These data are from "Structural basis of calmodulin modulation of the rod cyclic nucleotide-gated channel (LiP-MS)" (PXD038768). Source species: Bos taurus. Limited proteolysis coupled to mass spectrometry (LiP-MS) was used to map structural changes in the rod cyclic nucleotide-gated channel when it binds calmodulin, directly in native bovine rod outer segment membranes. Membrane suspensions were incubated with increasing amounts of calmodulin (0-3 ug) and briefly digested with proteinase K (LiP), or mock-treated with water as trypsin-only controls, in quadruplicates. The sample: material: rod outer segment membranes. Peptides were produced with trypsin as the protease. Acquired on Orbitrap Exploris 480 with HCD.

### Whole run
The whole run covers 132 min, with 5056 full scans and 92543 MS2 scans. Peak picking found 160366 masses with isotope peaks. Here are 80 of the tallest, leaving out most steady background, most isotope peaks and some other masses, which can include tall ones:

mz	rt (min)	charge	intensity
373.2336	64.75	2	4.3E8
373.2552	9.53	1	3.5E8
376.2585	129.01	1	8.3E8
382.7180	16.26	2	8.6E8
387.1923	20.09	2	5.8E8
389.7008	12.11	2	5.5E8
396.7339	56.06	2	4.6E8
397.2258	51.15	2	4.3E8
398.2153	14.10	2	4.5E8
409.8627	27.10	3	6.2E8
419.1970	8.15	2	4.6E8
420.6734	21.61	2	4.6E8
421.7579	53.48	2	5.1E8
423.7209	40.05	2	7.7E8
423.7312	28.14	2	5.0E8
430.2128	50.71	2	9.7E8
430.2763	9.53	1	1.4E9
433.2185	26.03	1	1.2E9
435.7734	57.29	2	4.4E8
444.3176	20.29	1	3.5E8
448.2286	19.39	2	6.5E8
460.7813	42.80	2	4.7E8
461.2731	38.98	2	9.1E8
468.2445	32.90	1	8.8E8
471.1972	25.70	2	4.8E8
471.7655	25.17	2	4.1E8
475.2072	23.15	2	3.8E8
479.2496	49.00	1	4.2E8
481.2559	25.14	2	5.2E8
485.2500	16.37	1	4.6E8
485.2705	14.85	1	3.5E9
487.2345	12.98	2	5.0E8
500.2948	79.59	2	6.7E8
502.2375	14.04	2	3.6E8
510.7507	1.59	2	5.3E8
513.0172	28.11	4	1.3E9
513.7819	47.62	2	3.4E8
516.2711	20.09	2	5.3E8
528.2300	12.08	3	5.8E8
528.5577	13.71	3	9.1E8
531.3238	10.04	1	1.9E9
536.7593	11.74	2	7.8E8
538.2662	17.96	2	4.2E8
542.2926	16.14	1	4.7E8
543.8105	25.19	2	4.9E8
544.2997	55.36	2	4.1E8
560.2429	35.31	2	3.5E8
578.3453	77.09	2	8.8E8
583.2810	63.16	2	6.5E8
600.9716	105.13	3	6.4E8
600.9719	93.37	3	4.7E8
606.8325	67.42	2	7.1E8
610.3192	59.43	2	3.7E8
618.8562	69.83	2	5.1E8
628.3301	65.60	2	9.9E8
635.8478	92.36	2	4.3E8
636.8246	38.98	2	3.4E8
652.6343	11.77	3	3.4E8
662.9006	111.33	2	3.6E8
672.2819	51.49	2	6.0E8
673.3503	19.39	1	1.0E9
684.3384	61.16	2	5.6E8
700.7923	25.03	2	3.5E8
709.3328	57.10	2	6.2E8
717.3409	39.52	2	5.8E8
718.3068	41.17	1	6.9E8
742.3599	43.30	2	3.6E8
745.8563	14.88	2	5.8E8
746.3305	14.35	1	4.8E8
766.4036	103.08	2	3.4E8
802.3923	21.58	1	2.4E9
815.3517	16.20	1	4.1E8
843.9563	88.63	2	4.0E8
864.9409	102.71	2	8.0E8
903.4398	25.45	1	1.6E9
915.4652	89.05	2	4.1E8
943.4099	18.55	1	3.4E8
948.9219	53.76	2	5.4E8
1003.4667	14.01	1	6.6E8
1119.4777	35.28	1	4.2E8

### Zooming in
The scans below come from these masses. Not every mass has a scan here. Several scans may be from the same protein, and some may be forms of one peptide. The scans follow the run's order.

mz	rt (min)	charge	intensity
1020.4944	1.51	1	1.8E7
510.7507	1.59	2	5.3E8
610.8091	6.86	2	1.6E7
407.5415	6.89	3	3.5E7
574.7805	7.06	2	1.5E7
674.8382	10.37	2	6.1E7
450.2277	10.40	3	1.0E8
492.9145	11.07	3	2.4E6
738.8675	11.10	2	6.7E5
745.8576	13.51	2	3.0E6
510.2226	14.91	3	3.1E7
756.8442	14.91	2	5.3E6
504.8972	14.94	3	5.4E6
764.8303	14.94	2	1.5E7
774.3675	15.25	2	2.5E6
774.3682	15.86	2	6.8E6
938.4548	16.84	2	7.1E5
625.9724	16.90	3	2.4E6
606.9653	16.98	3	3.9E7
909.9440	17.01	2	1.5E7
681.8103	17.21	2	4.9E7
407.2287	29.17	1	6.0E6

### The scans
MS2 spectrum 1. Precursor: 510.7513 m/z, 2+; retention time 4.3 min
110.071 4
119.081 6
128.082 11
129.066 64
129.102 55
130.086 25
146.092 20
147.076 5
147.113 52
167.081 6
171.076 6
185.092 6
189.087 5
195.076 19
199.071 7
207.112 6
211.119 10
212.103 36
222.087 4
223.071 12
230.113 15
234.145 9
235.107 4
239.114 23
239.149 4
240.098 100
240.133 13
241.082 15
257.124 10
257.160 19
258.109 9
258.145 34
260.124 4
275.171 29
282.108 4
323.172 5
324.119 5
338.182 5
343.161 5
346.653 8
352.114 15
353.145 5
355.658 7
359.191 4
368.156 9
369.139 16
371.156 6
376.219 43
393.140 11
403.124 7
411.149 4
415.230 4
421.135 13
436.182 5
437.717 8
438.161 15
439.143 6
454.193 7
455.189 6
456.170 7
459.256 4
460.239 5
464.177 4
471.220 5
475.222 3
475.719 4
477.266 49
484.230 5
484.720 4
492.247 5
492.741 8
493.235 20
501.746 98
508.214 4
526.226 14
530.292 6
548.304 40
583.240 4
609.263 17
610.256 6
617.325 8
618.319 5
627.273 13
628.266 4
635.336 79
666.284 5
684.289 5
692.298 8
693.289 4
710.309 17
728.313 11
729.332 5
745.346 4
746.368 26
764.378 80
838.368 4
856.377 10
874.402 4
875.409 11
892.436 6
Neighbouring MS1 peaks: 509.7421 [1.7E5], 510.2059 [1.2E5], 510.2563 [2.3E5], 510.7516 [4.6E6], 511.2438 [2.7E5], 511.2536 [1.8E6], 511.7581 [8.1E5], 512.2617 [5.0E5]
ID: QQESATTQK
Match probability: 99%
Protein: Rhodopsin (RHO, P02699)
Peaks accounted for: b2-17 (240.10), precursor-18(2+) (501.75), y7 (764.38), y6 (635.34), y1-18 (129.10), y1 (147.11), y4 (477.27), y3 (376.22), y5 (548.30), internal-TQ-18 (212.10), y2-17 (258.15), y2 (275.17), y7-18 (746.37), y1-17 (130.09), b2-18 (239.11), y2-18 (257.16), b3-17 (369.14), internal-TQ (230.11), b5-18 (526.23), b6-18 (627.27), y8-17 (875.41), b7-18 (728.31), b8-18 (856.38), b2 (257.12), b3-18 (368.16), internal-QE (258.11), y8-18(2+) (437.72), y6-18 (617.33), b4-17 (456.17), b4-18 (455.19), y8 (892.44), y5-18 (530.29), y4-17 (460.24), y3-17 (359.19), y4-18 (459.26), internal-SAT (260.12)

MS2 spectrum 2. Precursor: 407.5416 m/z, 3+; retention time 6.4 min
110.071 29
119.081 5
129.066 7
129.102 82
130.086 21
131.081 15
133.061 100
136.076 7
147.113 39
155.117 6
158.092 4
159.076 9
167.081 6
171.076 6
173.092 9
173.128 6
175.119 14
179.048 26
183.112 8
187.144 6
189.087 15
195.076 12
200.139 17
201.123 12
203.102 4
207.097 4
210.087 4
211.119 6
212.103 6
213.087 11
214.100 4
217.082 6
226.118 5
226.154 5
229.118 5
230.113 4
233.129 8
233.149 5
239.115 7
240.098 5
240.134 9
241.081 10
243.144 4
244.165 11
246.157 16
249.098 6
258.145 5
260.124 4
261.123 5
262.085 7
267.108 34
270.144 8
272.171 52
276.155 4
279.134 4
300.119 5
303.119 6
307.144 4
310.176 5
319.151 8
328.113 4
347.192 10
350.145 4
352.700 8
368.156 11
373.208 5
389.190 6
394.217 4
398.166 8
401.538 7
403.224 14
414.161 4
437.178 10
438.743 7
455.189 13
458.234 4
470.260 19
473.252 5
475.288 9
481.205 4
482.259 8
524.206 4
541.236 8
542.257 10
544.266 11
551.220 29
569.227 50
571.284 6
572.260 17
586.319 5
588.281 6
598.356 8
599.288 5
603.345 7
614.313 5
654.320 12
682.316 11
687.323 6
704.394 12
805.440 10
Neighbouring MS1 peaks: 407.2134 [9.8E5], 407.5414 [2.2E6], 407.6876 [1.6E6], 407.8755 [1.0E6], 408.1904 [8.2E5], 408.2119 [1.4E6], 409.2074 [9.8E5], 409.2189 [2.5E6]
ID: QESATTQKAEK
Match probability: 99%
Protein: Rhodopsin (RHO, P02699)
Peaks accounted for: y1-18 (129.10), y1 (147.11), y1-17 (130.09), y7(2+) (403.22), y6 (704.39), b2-17 (241.08), y3 (347.19), y7 (805.44), y4 (475.29), b4-18 (398.17), y6(2+) (352.70), y9(2+) (482.26), precursor-18(3+) (401.54), y8(2+) (438.74), y5 (603.35), y5-17 (586.32), y9-18(2+) (473.25), y2-18 (258.15), b2-18 (240.10), a2 (230.11), b3-17 (328.11), y7-18(2+) (394.22), y2 (276.16)

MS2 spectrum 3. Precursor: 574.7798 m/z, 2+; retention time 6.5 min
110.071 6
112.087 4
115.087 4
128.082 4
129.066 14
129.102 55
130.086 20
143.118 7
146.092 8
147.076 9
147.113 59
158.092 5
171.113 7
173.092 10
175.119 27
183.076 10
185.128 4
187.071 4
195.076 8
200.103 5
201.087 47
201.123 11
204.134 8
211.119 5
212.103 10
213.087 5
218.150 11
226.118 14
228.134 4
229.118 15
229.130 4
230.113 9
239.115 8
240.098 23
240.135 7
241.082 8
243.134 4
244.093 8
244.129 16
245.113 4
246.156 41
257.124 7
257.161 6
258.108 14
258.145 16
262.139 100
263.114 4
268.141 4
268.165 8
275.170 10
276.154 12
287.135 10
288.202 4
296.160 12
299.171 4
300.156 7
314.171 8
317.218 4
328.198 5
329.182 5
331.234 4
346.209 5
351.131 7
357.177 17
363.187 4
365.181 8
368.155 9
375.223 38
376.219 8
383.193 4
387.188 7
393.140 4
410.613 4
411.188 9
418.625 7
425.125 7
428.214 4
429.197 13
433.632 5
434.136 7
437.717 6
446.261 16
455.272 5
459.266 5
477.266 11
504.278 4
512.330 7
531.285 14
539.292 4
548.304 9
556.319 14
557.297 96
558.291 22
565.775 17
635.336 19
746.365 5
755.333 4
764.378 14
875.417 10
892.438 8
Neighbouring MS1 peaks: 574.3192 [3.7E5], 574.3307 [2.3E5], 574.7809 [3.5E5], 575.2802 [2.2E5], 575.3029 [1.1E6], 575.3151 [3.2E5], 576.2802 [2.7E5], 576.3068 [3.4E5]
Relative to scan 1, the neutral mass is about 128.06 Da heavier. The peaks in common include scan 1's y1, y2, y3, y4, y5, y6, y7 and y8.
ID: QQQESATTQK
Match probability: 99%
Protein: Rhodopsin (RHO, P02699)
Peaks accounted for: y1 (147.11), y1-18 (129.10), b2-17 (240.10), y1-17 (130.09), y6 (635.34), precursor-18(2+) (565.78), y2-17 (258.15), y7 (764.38), y4 (477.27), y8-17 (875.42), y2 (275.17), b3-17 (368.16), y5 (548.30), y8 (892.44), y3 (376.22), b2-18 (239.12), b2 (257.12), y2-18 (257.16), y8-18(2+) (437.72), y7-18 (746.37), a2 (229.13), b7-18 (755.33)

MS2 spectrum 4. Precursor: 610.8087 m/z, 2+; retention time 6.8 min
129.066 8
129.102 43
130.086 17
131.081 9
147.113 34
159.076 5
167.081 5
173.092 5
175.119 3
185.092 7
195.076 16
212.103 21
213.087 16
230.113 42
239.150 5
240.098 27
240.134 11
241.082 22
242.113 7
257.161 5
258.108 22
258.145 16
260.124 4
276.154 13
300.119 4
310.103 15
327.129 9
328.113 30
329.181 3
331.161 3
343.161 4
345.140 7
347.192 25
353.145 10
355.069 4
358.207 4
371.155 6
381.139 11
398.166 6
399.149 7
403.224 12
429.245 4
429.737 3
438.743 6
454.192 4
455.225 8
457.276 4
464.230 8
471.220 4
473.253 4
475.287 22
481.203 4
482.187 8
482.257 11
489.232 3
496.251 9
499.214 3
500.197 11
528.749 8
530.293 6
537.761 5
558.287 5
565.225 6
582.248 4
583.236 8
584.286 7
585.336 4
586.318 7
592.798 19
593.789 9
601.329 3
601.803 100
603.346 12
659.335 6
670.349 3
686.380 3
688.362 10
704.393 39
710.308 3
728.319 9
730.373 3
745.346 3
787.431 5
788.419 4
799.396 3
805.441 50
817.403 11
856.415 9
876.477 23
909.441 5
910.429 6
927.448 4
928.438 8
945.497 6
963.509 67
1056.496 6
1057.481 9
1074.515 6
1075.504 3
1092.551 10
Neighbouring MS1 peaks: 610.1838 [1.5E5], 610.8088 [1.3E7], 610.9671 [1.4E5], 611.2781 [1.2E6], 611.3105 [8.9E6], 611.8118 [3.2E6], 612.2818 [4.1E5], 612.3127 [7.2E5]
Same neutral mass as scan 2, at another charge and at about the same time. Shared peaks include that scan's y3, y4, y5, y6, y7, y7(2+), y8(2+) and y9(2+).
ID: QESATTQKAEK
Match probability: 99%
Protein: Rhodopsin (RHO, P02699)
Peaks accounted for: precursor-18(2+) (601.80), y9 (963.51), y7 (805.44), y1-18 (129.10), a2 (230.11), y6 (704.39), y1 (147.11), b3-17 (328.11), b2-18 (240.10), y3 (347.19), y8 (876.48), b2 (258.11), b2-17 (241.08), y4 (475.29), y1-17 (130.09), y2-18 (258.15), y2 (276.15), y5 (603.35), y7(2+) (403.22), y9(2+) (482.26), b5-17 (500.20), y10 (1092.55), b7-18 (728.32), b10-17 (1057.48), b3-18 (327.13), internal-SA-28 (131.08), b8-18 (856.42), b9-18(2+) (464.23), b10-18(2+) (528.75), b9-17 (928.44), y5-17 (586.32), b4-17 (399.15), internal-SAT-18 (242.11), b3 (345.14), b10 (1074.52), b10-18 (1056.50), y9-18 (945.50), b4-18 (398.17), y8(2+) (438.74), b10(2+) (537.76), internal-SA (159.08), internal-QK (257.16), y7-18 (787.43), internal-AT (173.09), internal-TQK (358.21), y4-18 (457.28), internal-SAT (260.12), internal-TQKA (429.25), y9-18(2+) (473.25), y5-18 (585.34), y7-17 (788.42), b9-18 (927.45), y3-18 (329.18), b5-18 (499.21), internal-TTQ (331.16), y6-18 (686.38), y8-18(2+) (429.74)

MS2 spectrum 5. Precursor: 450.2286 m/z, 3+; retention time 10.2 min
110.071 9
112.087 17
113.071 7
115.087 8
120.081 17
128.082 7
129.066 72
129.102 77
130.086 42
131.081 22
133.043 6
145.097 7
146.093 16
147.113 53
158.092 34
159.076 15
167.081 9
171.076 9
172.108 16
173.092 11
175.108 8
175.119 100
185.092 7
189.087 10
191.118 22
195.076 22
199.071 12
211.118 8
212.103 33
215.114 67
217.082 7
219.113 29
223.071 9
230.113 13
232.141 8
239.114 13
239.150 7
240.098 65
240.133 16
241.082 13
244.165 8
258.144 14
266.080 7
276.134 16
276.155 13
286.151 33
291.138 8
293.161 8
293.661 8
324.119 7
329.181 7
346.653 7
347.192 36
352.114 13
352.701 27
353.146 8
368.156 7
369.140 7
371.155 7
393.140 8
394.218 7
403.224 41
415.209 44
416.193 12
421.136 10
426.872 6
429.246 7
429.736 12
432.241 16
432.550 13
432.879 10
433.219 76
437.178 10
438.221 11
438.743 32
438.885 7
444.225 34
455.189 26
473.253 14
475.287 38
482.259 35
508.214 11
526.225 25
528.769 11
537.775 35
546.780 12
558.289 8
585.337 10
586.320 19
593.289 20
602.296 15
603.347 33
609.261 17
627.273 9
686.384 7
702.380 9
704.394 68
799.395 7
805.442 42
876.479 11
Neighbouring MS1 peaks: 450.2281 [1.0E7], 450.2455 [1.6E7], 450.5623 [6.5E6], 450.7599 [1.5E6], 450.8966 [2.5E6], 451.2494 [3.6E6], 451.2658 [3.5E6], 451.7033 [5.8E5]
Relative to scan 2, the neutral mass is about 128.06 Da heavier. The peaks in common include scan 2's y4, y5, y6, y6(2+), y7, y7(2+), y8(2+) and y9(2+).
ID: QQESATTQKAEK
Match probability: 99%
Protein: Rhodopsin (RHO, P02699)
Peaks accounted for: y1-18 (129.10), y6 (704.39), b2-17 (240.10), y1 (147.11), y1-17 (130.09), y7 (805.44), y7(2+) (403.22), y4 (475.29), y3 (347.19), y10-18(2+) (537.78), y9(2+) (482.26), precursor-18(3+) (444.23), y5 (603.35), internal-TQ-18 (212.10), y8(2+) (438.74), y6(2+) (352.70), b4-18 (455.19), b5-18 (526.23), internal-SA-28 (131.08), y5-17 (586.32), internal-SA (159.08), y11-17(2+) (602.30), y9-18(2+) (473.25), y2-18 (258.14), b2-18 (239.11), internal-TQ (230.11), y2 (276.16), y8-18(2+) (429.74), internal-ES-18 (199.07), y10(2+) (546.78), y8 (876.48), internal-AT (173.09), y5-18 (585.34), internal-ES-28 (189.09), b6-18 (627.27), y5-17(2+) (293.66), b3-18 (368.16), internal-AT-28 (145.10), internal-ES (217.08), y6-18 (686.38), y3-18 (329.18), b3-17 (369.14), y7-18(2+) (394.22), internal-TQKA (429.25)

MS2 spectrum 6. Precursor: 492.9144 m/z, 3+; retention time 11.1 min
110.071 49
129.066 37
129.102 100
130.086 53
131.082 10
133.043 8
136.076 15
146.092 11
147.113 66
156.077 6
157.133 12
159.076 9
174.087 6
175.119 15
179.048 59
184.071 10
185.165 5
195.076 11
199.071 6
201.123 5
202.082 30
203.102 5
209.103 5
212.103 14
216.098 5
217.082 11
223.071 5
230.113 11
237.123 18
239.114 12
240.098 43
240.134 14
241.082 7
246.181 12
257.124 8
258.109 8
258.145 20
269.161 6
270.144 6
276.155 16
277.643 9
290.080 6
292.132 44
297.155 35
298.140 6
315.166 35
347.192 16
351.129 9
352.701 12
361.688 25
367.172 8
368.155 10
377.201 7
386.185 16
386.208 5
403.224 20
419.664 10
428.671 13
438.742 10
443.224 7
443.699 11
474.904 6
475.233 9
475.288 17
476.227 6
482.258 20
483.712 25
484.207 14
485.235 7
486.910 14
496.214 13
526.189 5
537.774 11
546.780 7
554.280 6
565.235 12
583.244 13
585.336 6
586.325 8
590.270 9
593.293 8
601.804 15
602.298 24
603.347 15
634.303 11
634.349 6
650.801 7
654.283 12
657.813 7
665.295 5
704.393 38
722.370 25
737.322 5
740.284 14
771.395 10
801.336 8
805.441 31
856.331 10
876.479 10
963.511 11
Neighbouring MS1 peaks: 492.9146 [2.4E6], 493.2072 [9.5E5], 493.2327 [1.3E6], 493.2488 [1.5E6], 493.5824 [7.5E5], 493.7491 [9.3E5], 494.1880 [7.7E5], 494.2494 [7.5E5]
Relative to scan 5, this peptide measures about 128.06 Da heavier. Recurring here: scan 5's y6, y6(2+), y7, y7(2+), y8, y8(2+), y9(2+) and y10(2+).
ID: QQQESATTQKAEK
Match probability: 99%
Protein: Rhodopsin (RHO, P02699)
Peaks accounted for: y1-18 (129.10), y1 (147.11), y1-17 (130.09), b2-17 (240.10), y6 (704.39), y7 (805.44), y11-17(2+) (602.30), y2-18 (258.15), y9(2+) (482.26), y7(2+) (403.22), y4 (475.29), y3 (347.19), y2 (276.16), y11-18(2+) (601.80), y5 (603.35), precursor-18(3+) (486.91), b4-18 (496.21), b5-18 (583.24), y6(2+) (352.70), b6-18 (654.28), b2-18 (239.11), y9 (963.51), y10-18(2+) (537.77), b3-17 (368.16), y8 (876.48), y8(2+) (438.74), b3-18 (367.17), b2 (257.12), y10(2+) (546.78), y5-18 (585.34)

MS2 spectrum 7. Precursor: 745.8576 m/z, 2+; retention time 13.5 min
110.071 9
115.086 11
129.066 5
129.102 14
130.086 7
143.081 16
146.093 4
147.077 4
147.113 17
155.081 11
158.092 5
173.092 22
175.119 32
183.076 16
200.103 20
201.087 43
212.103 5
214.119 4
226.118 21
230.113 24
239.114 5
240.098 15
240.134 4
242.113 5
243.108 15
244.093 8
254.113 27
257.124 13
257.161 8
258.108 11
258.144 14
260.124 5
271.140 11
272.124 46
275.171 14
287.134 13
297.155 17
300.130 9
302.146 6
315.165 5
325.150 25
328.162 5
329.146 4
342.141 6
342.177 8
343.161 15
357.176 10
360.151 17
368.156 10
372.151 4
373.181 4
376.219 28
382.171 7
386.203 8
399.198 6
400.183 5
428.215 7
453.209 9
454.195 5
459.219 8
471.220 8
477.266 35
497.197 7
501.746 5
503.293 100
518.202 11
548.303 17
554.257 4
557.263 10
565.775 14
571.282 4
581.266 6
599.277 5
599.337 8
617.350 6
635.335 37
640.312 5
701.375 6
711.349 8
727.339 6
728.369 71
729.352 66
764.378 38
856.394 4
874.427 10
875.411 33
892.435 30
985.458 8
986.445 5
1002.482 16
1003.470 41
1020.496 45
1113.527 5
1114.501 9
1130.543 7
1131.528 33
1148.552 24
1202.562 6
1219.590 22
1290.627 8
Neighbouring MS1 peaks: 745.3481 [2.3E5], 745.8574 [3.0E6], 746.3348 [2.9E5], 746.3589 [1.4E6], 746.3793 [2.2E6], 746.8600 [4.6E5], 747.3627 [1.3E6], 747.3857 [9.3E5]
Against scan 3, this peptide measures about 342.16 Da heavier. The peaks in common include scan 3's y1, y2, y3, y4, y5, y6, y7 and y8. Moved by the same mass: that scan's b2 to 599.28 (b6 here).
ID: EAAAQQQESATTQK
Match probability: 99%
Protein: Rhodopsin (RHO, P02699)
Peaks accounted for: b3 (272.12), y9 (1020.50), b2 (201.09), y9-17 (1003.47), y7 (764.38), y6 (635.34), y4 (477.27), y10-17 (1131.53), y8-17 (875.41), y8 (892.44), y3 (376.22), b3-18 (254.11), b4-18 (325.15), y10 (1148.55), internal-TQ (230.11), y11 (1219.59), a2 (173.09), internal-AQ (200.10), y5 (548.30), y1 (147.11), b2-18 (183.08), internal-AA (143.08), y9-18 (1002.48), internal-QE-18 (240.10), b4 (343.16), y10-18(2+) (565.78), y2 (275.17), y1-18 (129.10), y2-17 (258.14), internal-QQ (257.12), internal-QE (258.11), internal-AA-28 (115.09), internal-AAQ (271.14), y8-18 (874.43), b5-18 (453.21), y12 (1290.63), b5 (471.22), y2-18 (257.16), internal-AAAQ (342.18), y1-17 (130.09), y10-18 (1130.54), y11-17 (1202.56), b7 (727.34), internal-AAQQ (399.20), b6-18 (581.27), internal-SAT (260.12), internal-SAT-18 (242.11), internal-AQQ (328.16), b6 (599.28), y9-18(2+) (501.75), a4 (315.17), b5-17 (454.20), internal-TQ-18 (212.10), a6 (571.28), internal-AAA (214.12)

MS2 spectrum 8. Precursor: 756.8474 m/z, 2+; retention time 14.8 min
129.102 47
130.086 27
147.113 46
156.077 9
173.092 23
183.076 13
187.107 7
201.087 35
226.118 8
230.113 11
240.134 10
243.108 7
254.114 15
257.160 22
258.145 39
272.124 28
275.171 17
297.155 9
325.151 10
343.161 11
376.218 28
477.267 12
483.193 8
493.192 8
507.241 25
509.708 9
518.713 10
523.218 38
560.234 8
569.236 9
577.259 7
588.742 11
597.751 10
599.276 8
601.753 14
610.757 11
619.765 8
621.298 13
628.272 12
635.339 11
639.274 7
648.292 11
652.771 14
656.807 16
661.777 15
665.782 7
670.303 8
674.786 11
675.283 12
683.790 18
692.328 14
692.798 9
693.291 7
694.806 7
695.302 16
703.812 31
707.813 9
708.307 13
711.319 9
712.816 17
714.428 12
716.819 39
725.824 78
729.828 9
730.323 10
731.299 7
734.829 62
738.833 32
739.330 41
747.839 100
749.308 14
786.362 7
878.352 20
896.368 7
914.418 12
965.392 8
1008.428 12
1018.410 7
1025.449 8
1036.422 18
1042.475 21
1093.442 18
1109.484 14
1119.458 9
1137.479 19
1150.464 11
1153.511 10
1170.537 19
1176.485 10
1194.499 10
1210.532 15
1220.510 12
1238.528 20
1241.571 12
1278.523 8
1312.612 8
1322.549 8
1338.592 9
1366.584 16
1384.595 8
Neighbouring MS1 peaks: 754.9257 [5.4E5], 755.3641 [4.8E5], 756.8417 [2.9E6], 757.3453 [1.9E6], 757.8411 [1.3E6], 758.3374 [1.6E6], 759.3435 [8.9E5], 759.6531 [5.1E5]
Compared with scan 7, the neutral mass is about 21.98 Da heavier. The peaks in common include that scan's b3, b4, b6, y1, y2, y3, y4 and y6. Shifted by that mass: scan 7's y7 to 786.36, y8 to 914.42, y9 to 1042.48, y10 to 1170.54, y11 to 1241.57.
ID: EAAAQQQESATTQK and a sodium ion in place of a proton (+21.982 Da), position not fixed by the fragments
Match probability: 90%
Protein: Rhodopsin (RHO, P02699)
Peaks accounted for: precursor-18(2+) (747.84), y1-18 (129.10), y1 (147.11), y2-17 (258.15), b2 (201.09), b3 (272.12), y3 (376.22), y1-17 (130.09), a2 (173.09), y2-18 (257.16), y9 (1042.48), b12 (1238.53), b8 (878.35), y10 (1170.54), b11 (1137.48), b10 (1036.42), y2 (275.17), y12(2+) (656.81), b13 (1366.58), b3-18 (254.11), a12 (1210.53), y13(2+) (692.33), a11 (1109.48), b2-18 (183.08), b12-18 (1220.51), y11 (1241.57), a10 (1008.43), y8 (914.42), y4 (477.27), b4 (343.16), y6 (635.34), y12-17(2+) (648.29), internal-TQ (230.11), y10-17 (1153.51), b4-18 (325.15), b11-18 (1119.46), a13 (1338.59), y12 (1312.61), b9 (965.39), y9-17 (1025.45), b6 (599.28), b10-18 (1018.41), y10-17(2+) (577.26), y7 (786.36)

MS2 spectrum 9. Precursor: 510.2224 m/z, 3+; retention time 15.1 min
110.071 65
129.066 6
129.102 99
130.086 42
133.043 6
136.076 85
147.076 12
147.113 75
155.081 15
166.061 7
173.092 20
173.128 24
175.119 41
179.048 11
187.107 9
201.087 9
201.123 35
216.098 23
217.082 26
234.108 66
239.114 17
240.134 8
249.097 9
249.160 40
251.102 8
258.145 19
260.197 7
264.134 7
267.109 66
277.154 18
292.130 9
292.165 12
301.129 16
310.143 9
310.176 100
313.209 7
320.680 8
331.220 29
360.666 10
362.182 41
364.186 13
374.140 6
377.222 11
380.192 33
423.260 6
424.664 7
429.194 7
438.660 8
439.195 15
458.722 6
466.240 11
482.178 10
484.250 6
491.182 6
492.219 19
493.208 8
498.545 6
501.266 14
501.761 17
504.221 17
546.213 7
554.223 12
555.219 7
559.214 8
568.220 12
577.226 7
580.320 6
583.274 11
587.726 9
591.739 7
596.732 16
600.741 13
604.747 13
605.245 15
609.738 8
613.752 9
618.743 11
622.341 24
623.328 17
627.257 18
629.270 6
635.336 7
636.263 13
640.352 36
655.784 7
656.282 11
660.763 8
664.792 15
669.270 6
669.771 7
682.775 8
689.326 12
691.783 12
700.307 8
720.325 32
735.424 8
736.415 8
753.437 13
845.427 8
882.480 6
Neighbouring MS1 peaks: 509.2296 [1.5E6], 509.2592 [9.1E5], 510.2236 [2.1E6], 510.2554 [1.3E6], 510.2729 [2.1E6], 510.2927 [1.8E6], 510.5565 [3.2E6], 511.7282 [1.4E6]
ID: none found

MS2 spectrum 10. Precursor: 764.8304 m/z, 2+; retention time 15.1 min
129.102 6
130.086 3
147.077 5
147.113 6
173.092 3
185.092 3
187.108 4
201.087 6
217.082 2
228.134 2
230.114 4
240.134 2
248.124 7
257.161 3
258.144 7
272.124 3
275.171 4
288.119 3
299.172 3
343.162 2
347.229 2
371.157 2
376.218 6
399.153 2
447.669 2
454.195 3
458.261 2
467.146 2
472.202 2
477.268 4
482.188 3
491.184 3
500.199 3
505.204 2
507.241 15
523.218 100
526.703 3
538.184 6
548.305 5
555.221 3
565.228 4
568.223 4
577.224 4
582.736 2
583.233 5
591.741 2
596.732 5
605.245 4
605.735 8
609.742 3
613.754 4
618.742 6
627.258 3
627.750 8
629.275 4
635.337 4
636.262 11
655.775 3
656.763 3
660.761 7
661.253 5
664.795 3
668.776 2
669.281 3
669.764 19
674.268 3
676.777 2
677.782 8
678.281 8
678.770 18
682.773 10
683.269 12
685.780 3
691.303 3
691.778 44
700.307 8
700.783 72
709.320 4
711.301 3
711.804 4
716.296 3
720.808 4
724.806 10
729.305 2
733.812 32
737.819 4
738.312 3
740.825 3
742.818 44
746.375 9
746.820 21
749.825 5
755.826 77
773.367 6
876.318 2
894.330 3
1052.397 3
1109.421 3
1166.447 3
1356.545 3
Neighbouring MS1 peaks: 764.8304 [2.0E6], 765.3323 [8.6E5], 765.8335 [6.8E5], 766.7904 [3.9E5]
Compared with scan 7, the neutral mass is about 37.95 Da heavier. The peaks in common include that scan's b3, b4, y1, y2, y3, y4, y5 and y6.
ID: EAAAQQQESATTQK with a calcium ion in place of two protons (+37.947 Da); the site is not settled
Match probability: 75%
Protein: Rhodopsin (RHO, P02699), if the peptide is right
Peaks accounted for: precursor-18(2+) (755.83), y13(2+) (700.31), y2-17 (258.14), y3 (376.22), y1-18 (129.10), b2 (201.09), y1 (147.11), y5 (548.31), y6 (635.34), y2 (275.17), y4 (477.27), y11(2+) (629.28), b7-18 (709.32), b5-17 (454.20), y12(2+) (664.80), b3 (272.12), y2-18 (257.16), b8 (894.33), a2 (173.09), y1-17 (130.09), y13-18(2+) (691.30), b10 (1052.40), b8-18 (876.32), b4 (343.16)

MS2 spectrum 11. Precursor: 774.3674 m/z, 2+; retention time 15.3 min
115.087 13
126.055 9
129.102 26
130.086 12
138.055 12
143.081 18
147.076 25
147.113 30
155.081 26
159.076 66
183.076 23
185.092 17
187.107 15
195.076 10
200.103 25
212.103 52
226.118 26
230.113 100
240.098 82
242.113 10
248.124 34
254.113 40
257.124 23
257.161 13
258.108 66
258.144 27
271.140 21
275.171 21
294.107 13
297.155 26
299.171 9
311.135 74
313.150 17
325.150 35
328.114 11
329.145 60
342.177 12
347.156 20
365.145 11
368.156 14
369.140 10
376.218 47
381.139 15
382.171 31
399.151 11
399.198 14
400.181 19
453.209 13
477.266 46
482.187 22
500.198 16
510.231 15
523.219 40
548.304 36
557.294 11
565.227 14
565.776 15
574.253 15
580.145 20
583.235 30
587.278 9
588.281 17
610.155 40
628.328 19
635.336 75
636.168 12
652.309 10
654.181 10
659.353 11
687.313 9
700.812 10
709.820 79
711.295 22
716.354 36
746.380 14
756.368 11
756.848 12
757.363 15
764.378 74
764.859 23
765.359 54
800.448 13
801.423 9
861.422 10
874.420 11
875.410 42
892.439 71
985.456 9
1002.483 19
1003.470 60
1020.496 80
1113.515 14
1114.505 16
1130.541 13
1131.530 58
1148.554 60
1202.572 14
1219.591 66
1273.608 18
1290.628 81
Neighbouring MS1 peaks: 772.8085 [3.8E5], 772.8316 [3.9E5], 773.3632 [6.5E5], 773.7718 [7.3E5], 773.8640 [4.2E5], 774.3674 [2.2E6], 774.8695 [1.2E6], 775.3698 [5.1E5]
ID: E[+57.0215]AAAQQQESATTQK
Match probability: 35%
Competing matches: [+57.0215]-EAAAQQQESATTQK [25%]
Protein: Rhodopsin (RHO, P02699), if the peptide is right
Peaks accounted for (top candidate): a2 (230.11), b2-18 (240.10), y12 (1290.63), y9 (1020.50), y6 (635.34), b3-18 (311.14), y7 (764.38), y8 (892.44), y11 (1219.59), a1 (159.08), b2 (258.11), y9-17 (1003.47), y10 (1148.55), b3 (329.15), y10-17 (1131.53), precursor-18(2+) (765.36), y3 (376.22), y4 (477.27), y8-17 (875.41), y5 (548.30), b4-18 (382.17), y1 (147.11), y2-17 (258.14), y1-18 (129.10), internal-AQ (200.10), internal-QQ (257.12), y2 (275.17), internal-AAQ (271.14), y9-18 (1002.48), b4 (400.18), y12-17 (1273.61), internal-AA (143.08), y10-18(2+) (565.78), b5-18 (510.23), y11-17 (1202.57), internal-AAQQ (399.20), internal-AA-28 (115.09), y10-18 (1130.54), y2-18 (257.16), internal-AAAQ (342.18), y1-17 (130.09), y8-18 (874.42)

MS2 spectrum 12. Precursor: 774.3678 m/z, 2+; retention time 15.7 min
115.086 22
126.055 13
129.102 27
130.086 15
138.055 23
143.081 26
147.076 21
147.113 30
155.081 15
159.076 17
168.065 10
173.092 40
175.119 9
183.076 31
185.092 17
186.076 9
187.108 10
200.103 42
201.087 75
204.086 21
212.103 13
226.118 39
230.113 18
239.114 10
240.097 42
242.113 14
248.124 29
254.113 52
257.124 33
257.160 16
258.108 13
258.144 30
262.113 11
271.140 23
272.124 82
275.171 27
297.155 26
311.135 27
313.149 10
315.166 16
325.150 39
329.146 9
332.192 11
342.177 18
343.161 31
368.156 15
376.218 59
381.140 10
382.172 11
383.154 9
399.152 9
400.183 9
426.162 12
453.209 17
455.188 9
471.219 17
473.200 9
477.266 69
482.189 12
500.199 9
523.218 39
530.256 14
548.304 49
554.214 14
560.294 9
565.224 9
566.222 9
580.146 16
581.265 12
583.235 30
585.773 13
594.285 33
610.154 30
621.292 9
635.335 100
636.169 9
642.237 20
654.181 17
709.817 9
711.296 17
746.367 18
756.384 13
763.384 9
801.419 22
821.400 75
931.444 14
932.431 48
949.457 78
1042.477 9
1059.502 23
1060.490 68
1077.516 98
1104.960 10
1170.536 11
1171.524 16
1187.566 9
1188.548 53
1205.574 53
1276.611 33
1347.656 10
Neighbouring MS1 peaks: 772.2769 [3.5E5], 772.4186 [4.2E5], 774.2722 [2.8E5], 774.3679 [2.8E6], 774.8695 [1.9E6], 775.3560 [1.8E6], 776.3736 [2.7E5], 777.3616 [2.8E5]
Relative to scan 7, this peptide measures about 57.02 Da heavier. Recurring here: that scan's b4, b5, y1, y2, y3, y4, y5 and y6. Shifted by that mass: scan 7's y7 to 821.40, y8 to 949.46, y9 to 1077.52, y10 to 1205.57, y11 to 1276.61.
ID: EAAAQQQE[+57.0215]SATTQK
Match probability: 90%
Protein: Rhodopsin (RHO, P02699)
Peaks accounted for: y6 (635.34), y9 (1077.52), b3 (272.12), y8 (949.46), y7 (821.40), b2 (201.09), y4 (477.27), y9-17 (1060.49), y3 (376.22), y10 (1205.57), y10-17 (1188.55), b3-18 (254.11), y5 (548.30), y8-17 (932.43), internal-AQ (200.10), a2 (173.09), b4-18 (325.15), y11 (1276.61), internal-QQ (257.12), y10-18(2+) (594.29), b2-18 (183.08), b4 (343.16), y1 (147.11), y2-17 (258.14), y2 (275.17), y1-18 (129.10), internal-AA (143.08), y9-18 (1059.50), internal-AAQ (271.14), internal-AA-28 (115.09), internal-TQ (230.11), internal-AAAQ (342.18), b5-18 (453.21), internal-SA (159.08), b5 (471.22), y2-18 (257.16), a4 (315.17), y1-17 (130.09), y8-18 (931.44), y9-18(2+) (530.26), internal-TQ-18 (212.10), b6-18 (581.27), y12 (1347.66), internal-QE[+57.0215]SA (473.20), y10-18 (1187.57)

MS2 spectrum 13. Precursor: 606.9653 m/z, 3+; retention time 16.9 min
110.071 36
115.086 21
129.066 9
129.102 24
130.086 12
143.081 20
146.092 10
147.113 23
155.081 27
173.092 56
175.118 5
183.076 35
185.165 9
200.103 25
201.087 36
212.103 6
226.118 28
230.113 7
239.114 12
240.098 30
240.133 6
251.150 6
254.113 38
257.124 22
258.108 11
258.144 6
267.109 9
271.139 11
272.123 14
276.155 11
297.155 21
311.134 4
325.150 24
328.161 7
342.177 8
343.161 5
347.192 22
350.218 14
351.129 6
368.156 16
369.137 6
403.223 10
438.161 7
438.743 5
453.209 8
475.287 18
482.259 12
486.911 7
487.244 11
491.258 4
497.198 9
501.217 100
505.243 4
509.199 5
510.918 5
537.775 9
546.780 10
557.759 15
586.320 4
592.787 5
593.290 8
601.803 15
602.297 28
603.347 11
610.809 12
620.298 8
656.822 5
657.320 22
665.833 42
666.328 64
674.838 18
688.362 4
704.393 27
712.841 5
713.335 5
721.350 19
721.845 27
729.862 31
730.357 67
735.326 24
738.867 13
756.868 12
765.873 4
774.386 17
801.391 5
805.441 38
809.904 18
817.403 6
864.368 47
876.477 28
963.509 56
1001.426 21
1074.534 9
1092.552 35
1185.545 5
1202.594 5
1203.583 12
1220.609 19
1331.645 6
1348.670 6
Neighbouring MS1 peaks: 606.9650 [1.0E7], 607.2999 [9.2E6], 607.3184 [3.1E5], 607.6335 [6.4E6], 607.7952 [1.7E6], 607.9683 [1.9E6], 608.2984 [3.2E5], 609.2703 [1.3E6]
Relative to scan 12, this peptide measures about 271.15 Da heavier. The peaks in common include that scan's b2, b3, b4 and y1. Moved by the same mass: that scan's y7 to 1092.55 (y10 here), y8 to 1220.61 (y11 here), y9 to 1348.67 (y12 here).
ID: EAAAQQQESATTQKAEK
Match probability: 99%
Protein: Rhodopsin (RHO, P02699)
Peaks accounted for: y13-17(2+) (730.36), y12-17(2+) (666.33), y9 (963.51), a2 (173.09), y12-18(2+) (665.83), y7 (805.44), b3-18 (254.11), b2 (201.09), y10 (1092.55), b2-18 (183.08), y13-18(2+) (729.86), internal-QE-18 (240.10), y11-17(2+) (602.30), y8 (876.48), y6 (704.39), internal-AQ (200.10), y1-18 (129.10), b4-18 (325.15), y1 (147.11), y3 (347.19), internal-QQ (257.12), internal-AA-28 (115.09), internal-AA (143.08), y11 (1220.61), y12(2+) (674.84), y4 (475.29), y15(2+) (809.90), y14(2+) (774.39), y11-18(2+) (601.80), b3 (272.12), y13(2+) (738.87), y11(2+) (610.81), y1-17 (130.09), y9(2+) (482.26), y11-17 (1203.58), internal-AAQ (271.14), y2 (276.16), y5 (603.35), internal-QE (258.11), y7(2+) (403.22), y10(2+) (546.78), y10-18 (1074.53), y10-18(2+) (537.78), internal-AAAQ (342.18), b5-18 (453.21), internal-TQ (230.11), internal-AQQ (328.16), internal-TQ-18 (212.10), y2-18 (258.14), y12-17 (1331.65), y12 (1348.67), b4 (343.16), y15-17(2+) (801.39), y11-18 (1202.59), y8(2+) (438.74), y5-17 (586.32), y14-17(2+) (765.87)

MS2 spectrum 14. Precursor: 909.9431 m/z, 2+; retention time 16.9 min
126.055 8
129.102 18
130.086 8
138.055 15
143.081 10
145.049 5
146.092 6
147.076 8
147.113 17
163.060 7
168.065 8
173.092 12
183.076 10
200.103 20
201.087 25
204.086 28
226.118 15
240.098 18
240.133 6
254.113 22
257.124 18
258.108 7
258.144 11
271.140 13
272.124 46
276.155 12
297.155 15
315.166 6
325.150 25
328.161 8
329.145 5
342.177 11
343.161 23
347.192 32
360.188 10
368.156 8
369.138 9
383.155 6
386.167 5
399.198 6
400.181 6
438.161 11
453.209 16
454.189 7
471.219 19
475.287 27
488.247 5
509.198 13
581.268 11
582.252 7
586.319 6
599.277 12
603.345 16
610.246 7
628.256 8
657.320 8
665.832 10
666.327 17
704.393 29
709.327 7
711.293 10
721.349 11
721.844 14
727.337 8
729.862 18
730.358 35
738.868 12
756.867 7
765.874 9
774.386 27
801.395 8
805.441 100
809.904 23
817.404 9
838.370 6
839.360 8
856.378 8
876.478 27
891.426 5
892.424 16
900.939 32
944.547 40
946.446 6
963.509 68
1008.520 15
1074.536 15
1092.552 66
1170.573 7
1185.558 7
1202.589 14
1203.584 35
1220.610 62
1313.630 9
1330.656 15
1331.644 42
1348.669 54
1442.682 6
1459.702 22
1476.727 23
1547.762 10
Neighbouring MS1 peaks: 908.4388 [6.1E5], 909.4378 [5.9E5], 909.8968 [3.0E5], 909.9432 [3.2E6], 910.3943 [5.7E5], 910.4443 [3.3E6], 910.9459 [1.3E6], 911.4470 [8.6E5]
Same neutral mass as scan 13, in a different charge state and at about the same time. The peaks in common include scan 13's y8, y9, y10, y11, y12, y13(2+), y14(2+) and y15(2+).
ID: EAAAQQQESATTQKAEK
Match probability: 99%
Protein: Rhodopsin (RHO, P02699)
Peaks accounted for: y7 (805.44), y9 (963.51), y10 (1092.55), y11 (1220.61), y12 (1348.67), b3 (272.12), y12-17 (1331.64), y13-17(2+) (730.36), y11-17 (1203.58), y3 (347.19), precursor-18(2+) (900.94), y6 (704.39), y4 (475.29), y14(2+) (774.39), y8 (876.48), b2 (201.09), b4-18 (325.15), y13 (1476.73), y15(2+) (809.90), b4 (343.16), b3-18 (254.11), y13-17 (1459.70), internal-AQ (200.10), b5 (471.22), y1-18 (129.10), y13-18(2+) (729.86), internal-QQ (257.12), internal-QE-18 (240.10), y12-17(2+) (666.33), y1 (147.11), y5 (603.35), b5-18 (453.21), y10-18 (1074.54), y12-18 (1330.66), y11-18 (1202.59), internal-AAQ (271.14), b6 (599.28), y13(2+) (738.87), y2 (276.16), a2 (173.09), b6-18 (581.27), y2-18 (258.14), internal-AAAQ (342.18), internal-AA (143.08), y12-18(2+) (665.83), y14 (1547.76), b2-18 (183.08), y14-17(2+) (765.87), y15-17(2+) (801.40), internal-QQE-18 (368.16), b8 (856.38), b8-17 (839.36), b7 (727.34), y1-17 (130.09), internal-AQQ (328.16), b6-17 (582.25), internal-QE (258.11), b7-18 (709.33), b5-17 (454.19), b8-18 (838.37), a4 (315.17), internal-AAQQ (399.20), y5-17 (586.32), internal-QQE (386.17)

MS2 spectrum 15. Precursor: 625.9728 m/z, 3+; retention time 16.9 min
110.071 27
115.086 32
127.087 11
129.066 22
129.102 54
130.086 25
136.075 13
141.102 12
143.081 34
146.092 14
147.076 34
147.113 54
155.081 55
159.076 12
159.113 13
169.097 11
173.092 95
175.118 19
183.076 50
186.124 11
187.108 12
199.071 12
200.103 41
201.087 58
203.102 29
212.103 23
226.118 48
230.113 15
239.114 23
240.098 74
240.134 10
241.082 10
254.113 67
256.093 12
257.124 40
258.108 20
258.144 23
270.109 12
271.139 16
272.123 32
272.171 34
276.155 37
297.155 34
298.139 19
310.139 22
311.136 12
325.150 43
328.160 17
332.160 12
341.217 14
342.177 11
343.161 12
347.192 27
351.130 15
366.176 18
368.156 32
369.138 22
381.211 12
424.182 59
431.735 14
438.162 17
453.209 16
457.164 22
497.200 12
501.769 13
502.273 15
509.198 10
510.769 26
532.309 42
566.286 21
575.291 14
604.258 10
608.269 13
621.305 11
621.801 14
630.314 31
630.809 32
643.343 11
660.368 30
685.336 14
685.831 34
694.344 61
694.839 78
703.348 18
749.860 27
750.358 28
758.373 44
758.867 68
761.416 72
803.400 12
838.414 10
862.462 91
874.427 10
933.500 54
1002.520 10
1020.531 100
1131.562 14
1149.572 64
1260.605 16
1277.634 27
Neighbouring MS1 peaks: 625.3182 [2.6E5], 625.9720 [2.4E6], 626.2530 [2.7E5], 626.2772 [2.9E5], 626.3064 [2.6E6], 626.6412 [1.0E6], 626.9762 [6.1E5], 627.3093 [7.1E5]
Against scan 13, this peptide measures about 57.02 Da heavier. Shared peaks include scan 13's b2, b3, b4, y1, y2 and y3. Moved by the same mass, divided by the ion's charge: that scan's y4 to 532.31, y5 to 660.37, y6 to 761.42, y7 to 862.46, y7(2+) to 431.74.
ID: EAAAQQQESATTQK[+57.0215]AEK
Match probability: 90%
Protein: Rhodopsin (RHO, P02699)
Peaks accounted for: y9 (1020.53), a2 (173.09), y7 (862.46), y12-17(2+) (694.84), internal-QE-18 (240.10), y6 (761.42), y13-17(2+) (758.87), b3-18 (254.11), y10 (1149.57), y12-18(2+) (694.34), b2 (201.09), y1-18 (129.10), y1 (147.11), y8 (933.50), b2-18 (183.08), y13-18(2+) (758.37), b4-18 (325.15), y4 (532.31), internal-AQ (200.10), internal-QQ (257.12), y2 (276.16), internal-AA (143.08), y11-17(2+) (630.81), internal-AA-28 (115.09), b3 (272.12), y11-18(2+) (630.31), y5 (660.37), internal-TT (203.10), y3 (347.19), y11 (1277.63), y9(2+) (510.77), y1-17 (130.09), y2-18 (258.14), internal-TQ-18 (212.10), y10-18(2+) (566.29), internal-QE (258.11), y12(2+) (703.35), internal-AQQ (328.16), internal-AAQ (271.14), y11-17 (1260.61), b5-18 (453.21), y9-18(2+) iso1 (502.27), internal-TQ (230.11), y10-18 (1131.56), y10(2+) (575.29), y7(2+) (431.74), y9-18(2+) (501.77), b4 (343.16), y6(2+) (381.21), internal-SA (159.08), y5-17 (643.34), internal-AAAQ (342.18), y15(2+) (838.41), y9-18 (1002.52)

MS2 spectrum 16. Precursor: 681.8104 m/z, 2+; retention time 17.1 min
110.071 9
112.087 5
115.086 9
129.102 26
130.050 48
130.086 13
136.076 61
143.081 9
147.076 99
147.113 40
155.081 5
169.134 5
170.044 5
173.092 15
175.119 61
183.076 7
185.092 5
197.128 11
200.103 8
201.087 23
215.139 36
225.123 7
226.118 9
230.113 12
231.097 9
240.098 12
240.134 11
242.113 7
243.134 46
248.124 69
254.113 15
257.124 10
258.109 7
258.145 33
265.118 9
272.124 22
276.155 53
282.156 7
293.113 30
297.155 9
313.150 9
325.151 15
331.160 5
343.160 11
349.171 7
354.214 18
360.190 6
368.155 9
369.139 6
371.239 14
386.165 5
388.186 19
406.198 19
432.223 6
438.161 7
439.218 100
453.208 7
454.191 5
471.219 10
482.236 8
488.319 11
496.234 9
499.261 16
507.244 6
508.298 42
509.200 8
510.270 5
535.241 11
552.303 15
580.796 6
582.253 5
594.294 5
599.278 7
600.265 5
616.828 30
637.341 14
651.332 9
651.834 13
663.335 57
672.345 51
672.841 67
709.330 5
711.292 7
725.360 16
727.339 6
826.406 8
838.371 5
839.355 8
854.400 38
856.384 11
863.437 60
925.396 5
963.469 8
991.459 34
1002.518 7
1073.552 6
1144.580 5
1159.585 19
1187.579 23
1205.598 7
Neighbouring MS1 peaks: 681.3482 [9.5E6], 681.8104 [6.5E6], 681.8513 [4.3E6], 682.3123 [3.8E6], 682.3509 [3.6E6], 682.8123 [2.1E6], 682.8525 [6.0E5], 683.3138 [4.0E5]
Compared with scan 7, this peptide measures about 128.09 Da lighter. Recurring here: scan 7's b2, b3, b4, b5, b6 and b7. Moved by the same mass: that scan's y2 to 147.08 (y1 here), y3 to 248.12 (y2 here), y4 to 349.17 (y3 here), y6 to 507.24 (y5 here).
ID: EAAAQQQESATTQ
Match probability: 99%
Protein: Rhodopsin (RHO, P02699)
Peaks accounted for: y1 (147.08), y2 (248.12), y1-17 (130.05), b2 (201.09), b3 (272.12), b3-18 (254.11), b4-18 (325.15), a2 (173.09), y2-18 (230.11), b4 (343.16), b8 (856.38), b5 (471.22), y2-17 (231.10), internal-QQE-18 (368.16), b8-17 (839.36), b2-18 (183.08), y3 (349.17), b6 (599.28), b5-18 (453.21), y5 (507.24), b7 (727.34), b9-18 (925.40), y3-18 (331.16), b6-17 (582.25), b8-18 (838.37), internal-QQE (386.17), b7-18 (709.33), b5-17 (454.19)

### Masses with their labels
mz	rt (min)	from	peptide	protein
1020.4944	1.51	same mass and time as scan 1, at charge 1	QQESATTQK	RHO
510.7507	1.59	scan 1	QQESATTQK	RHO
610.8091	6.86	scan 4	QESATTQKAEK	RHO
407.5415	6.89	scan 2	QESATTQKAEK	RHO
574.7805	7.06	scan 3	QQQESATTQK	RHO
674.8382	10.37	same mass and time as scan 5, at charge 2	QQESATTQKAEK	RHO
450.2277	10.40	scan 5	QQESATTQKAEK	RHO
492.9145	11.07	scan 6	QQQESATTQKAEK	RHO
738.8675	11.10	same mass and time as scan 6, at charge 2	QQQESATTQKAEK	RHO
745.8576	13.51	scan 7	EAAAQQQESATTQK	RHO
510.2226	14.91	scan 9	unknown	-
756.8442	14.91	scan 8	EAAAQQQESATTQK with a sodium ion in place of a proton (+21.982 Da); the site is not settled	RHO
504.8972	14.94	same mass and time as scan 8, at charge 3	EAAAQQQESATTQK, carrying a sodium ion in place of a proton (+21.982 Da) at an undetermined site	RHO
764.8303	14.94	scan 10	EAAAQQQESATTQK plus a calcium ion in place of two protons (+37.947 Da), site not determined (uncertain)	RHO, if the peptide is right
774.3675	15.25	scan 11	E[+57.0215]AAAQQQESATTQK (only a guess)	RHO, if the peptide is right
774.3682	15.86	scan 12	EAAAQQQE[+57.0215]SATTQK	RHO
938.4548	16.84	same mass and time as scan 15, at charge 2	EAAAQQQESATTQK[+57.0215]AEK	RHO
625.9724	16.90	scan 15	EAAAQQQESATTQK[+57.0215]AEK	RHO
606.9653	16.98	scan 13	EAAAQQQESATTQKAEK	RHO
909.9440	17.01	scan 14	EAAAQQQESATTQKAEK	RHO
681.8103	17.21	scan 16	EAAAQQQESATTQ	RHO
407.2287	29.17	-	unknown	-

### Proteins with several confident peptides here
- Scans 1, 2, 3, 4, 5, 6, 7, 8, 12, 13, 14, 15 and 16: 8 peptides of Rhodopsin (RHO, P02699). These scans cover residues 232-248 of its 348 residues. Scans 10 and 11 may belong here too.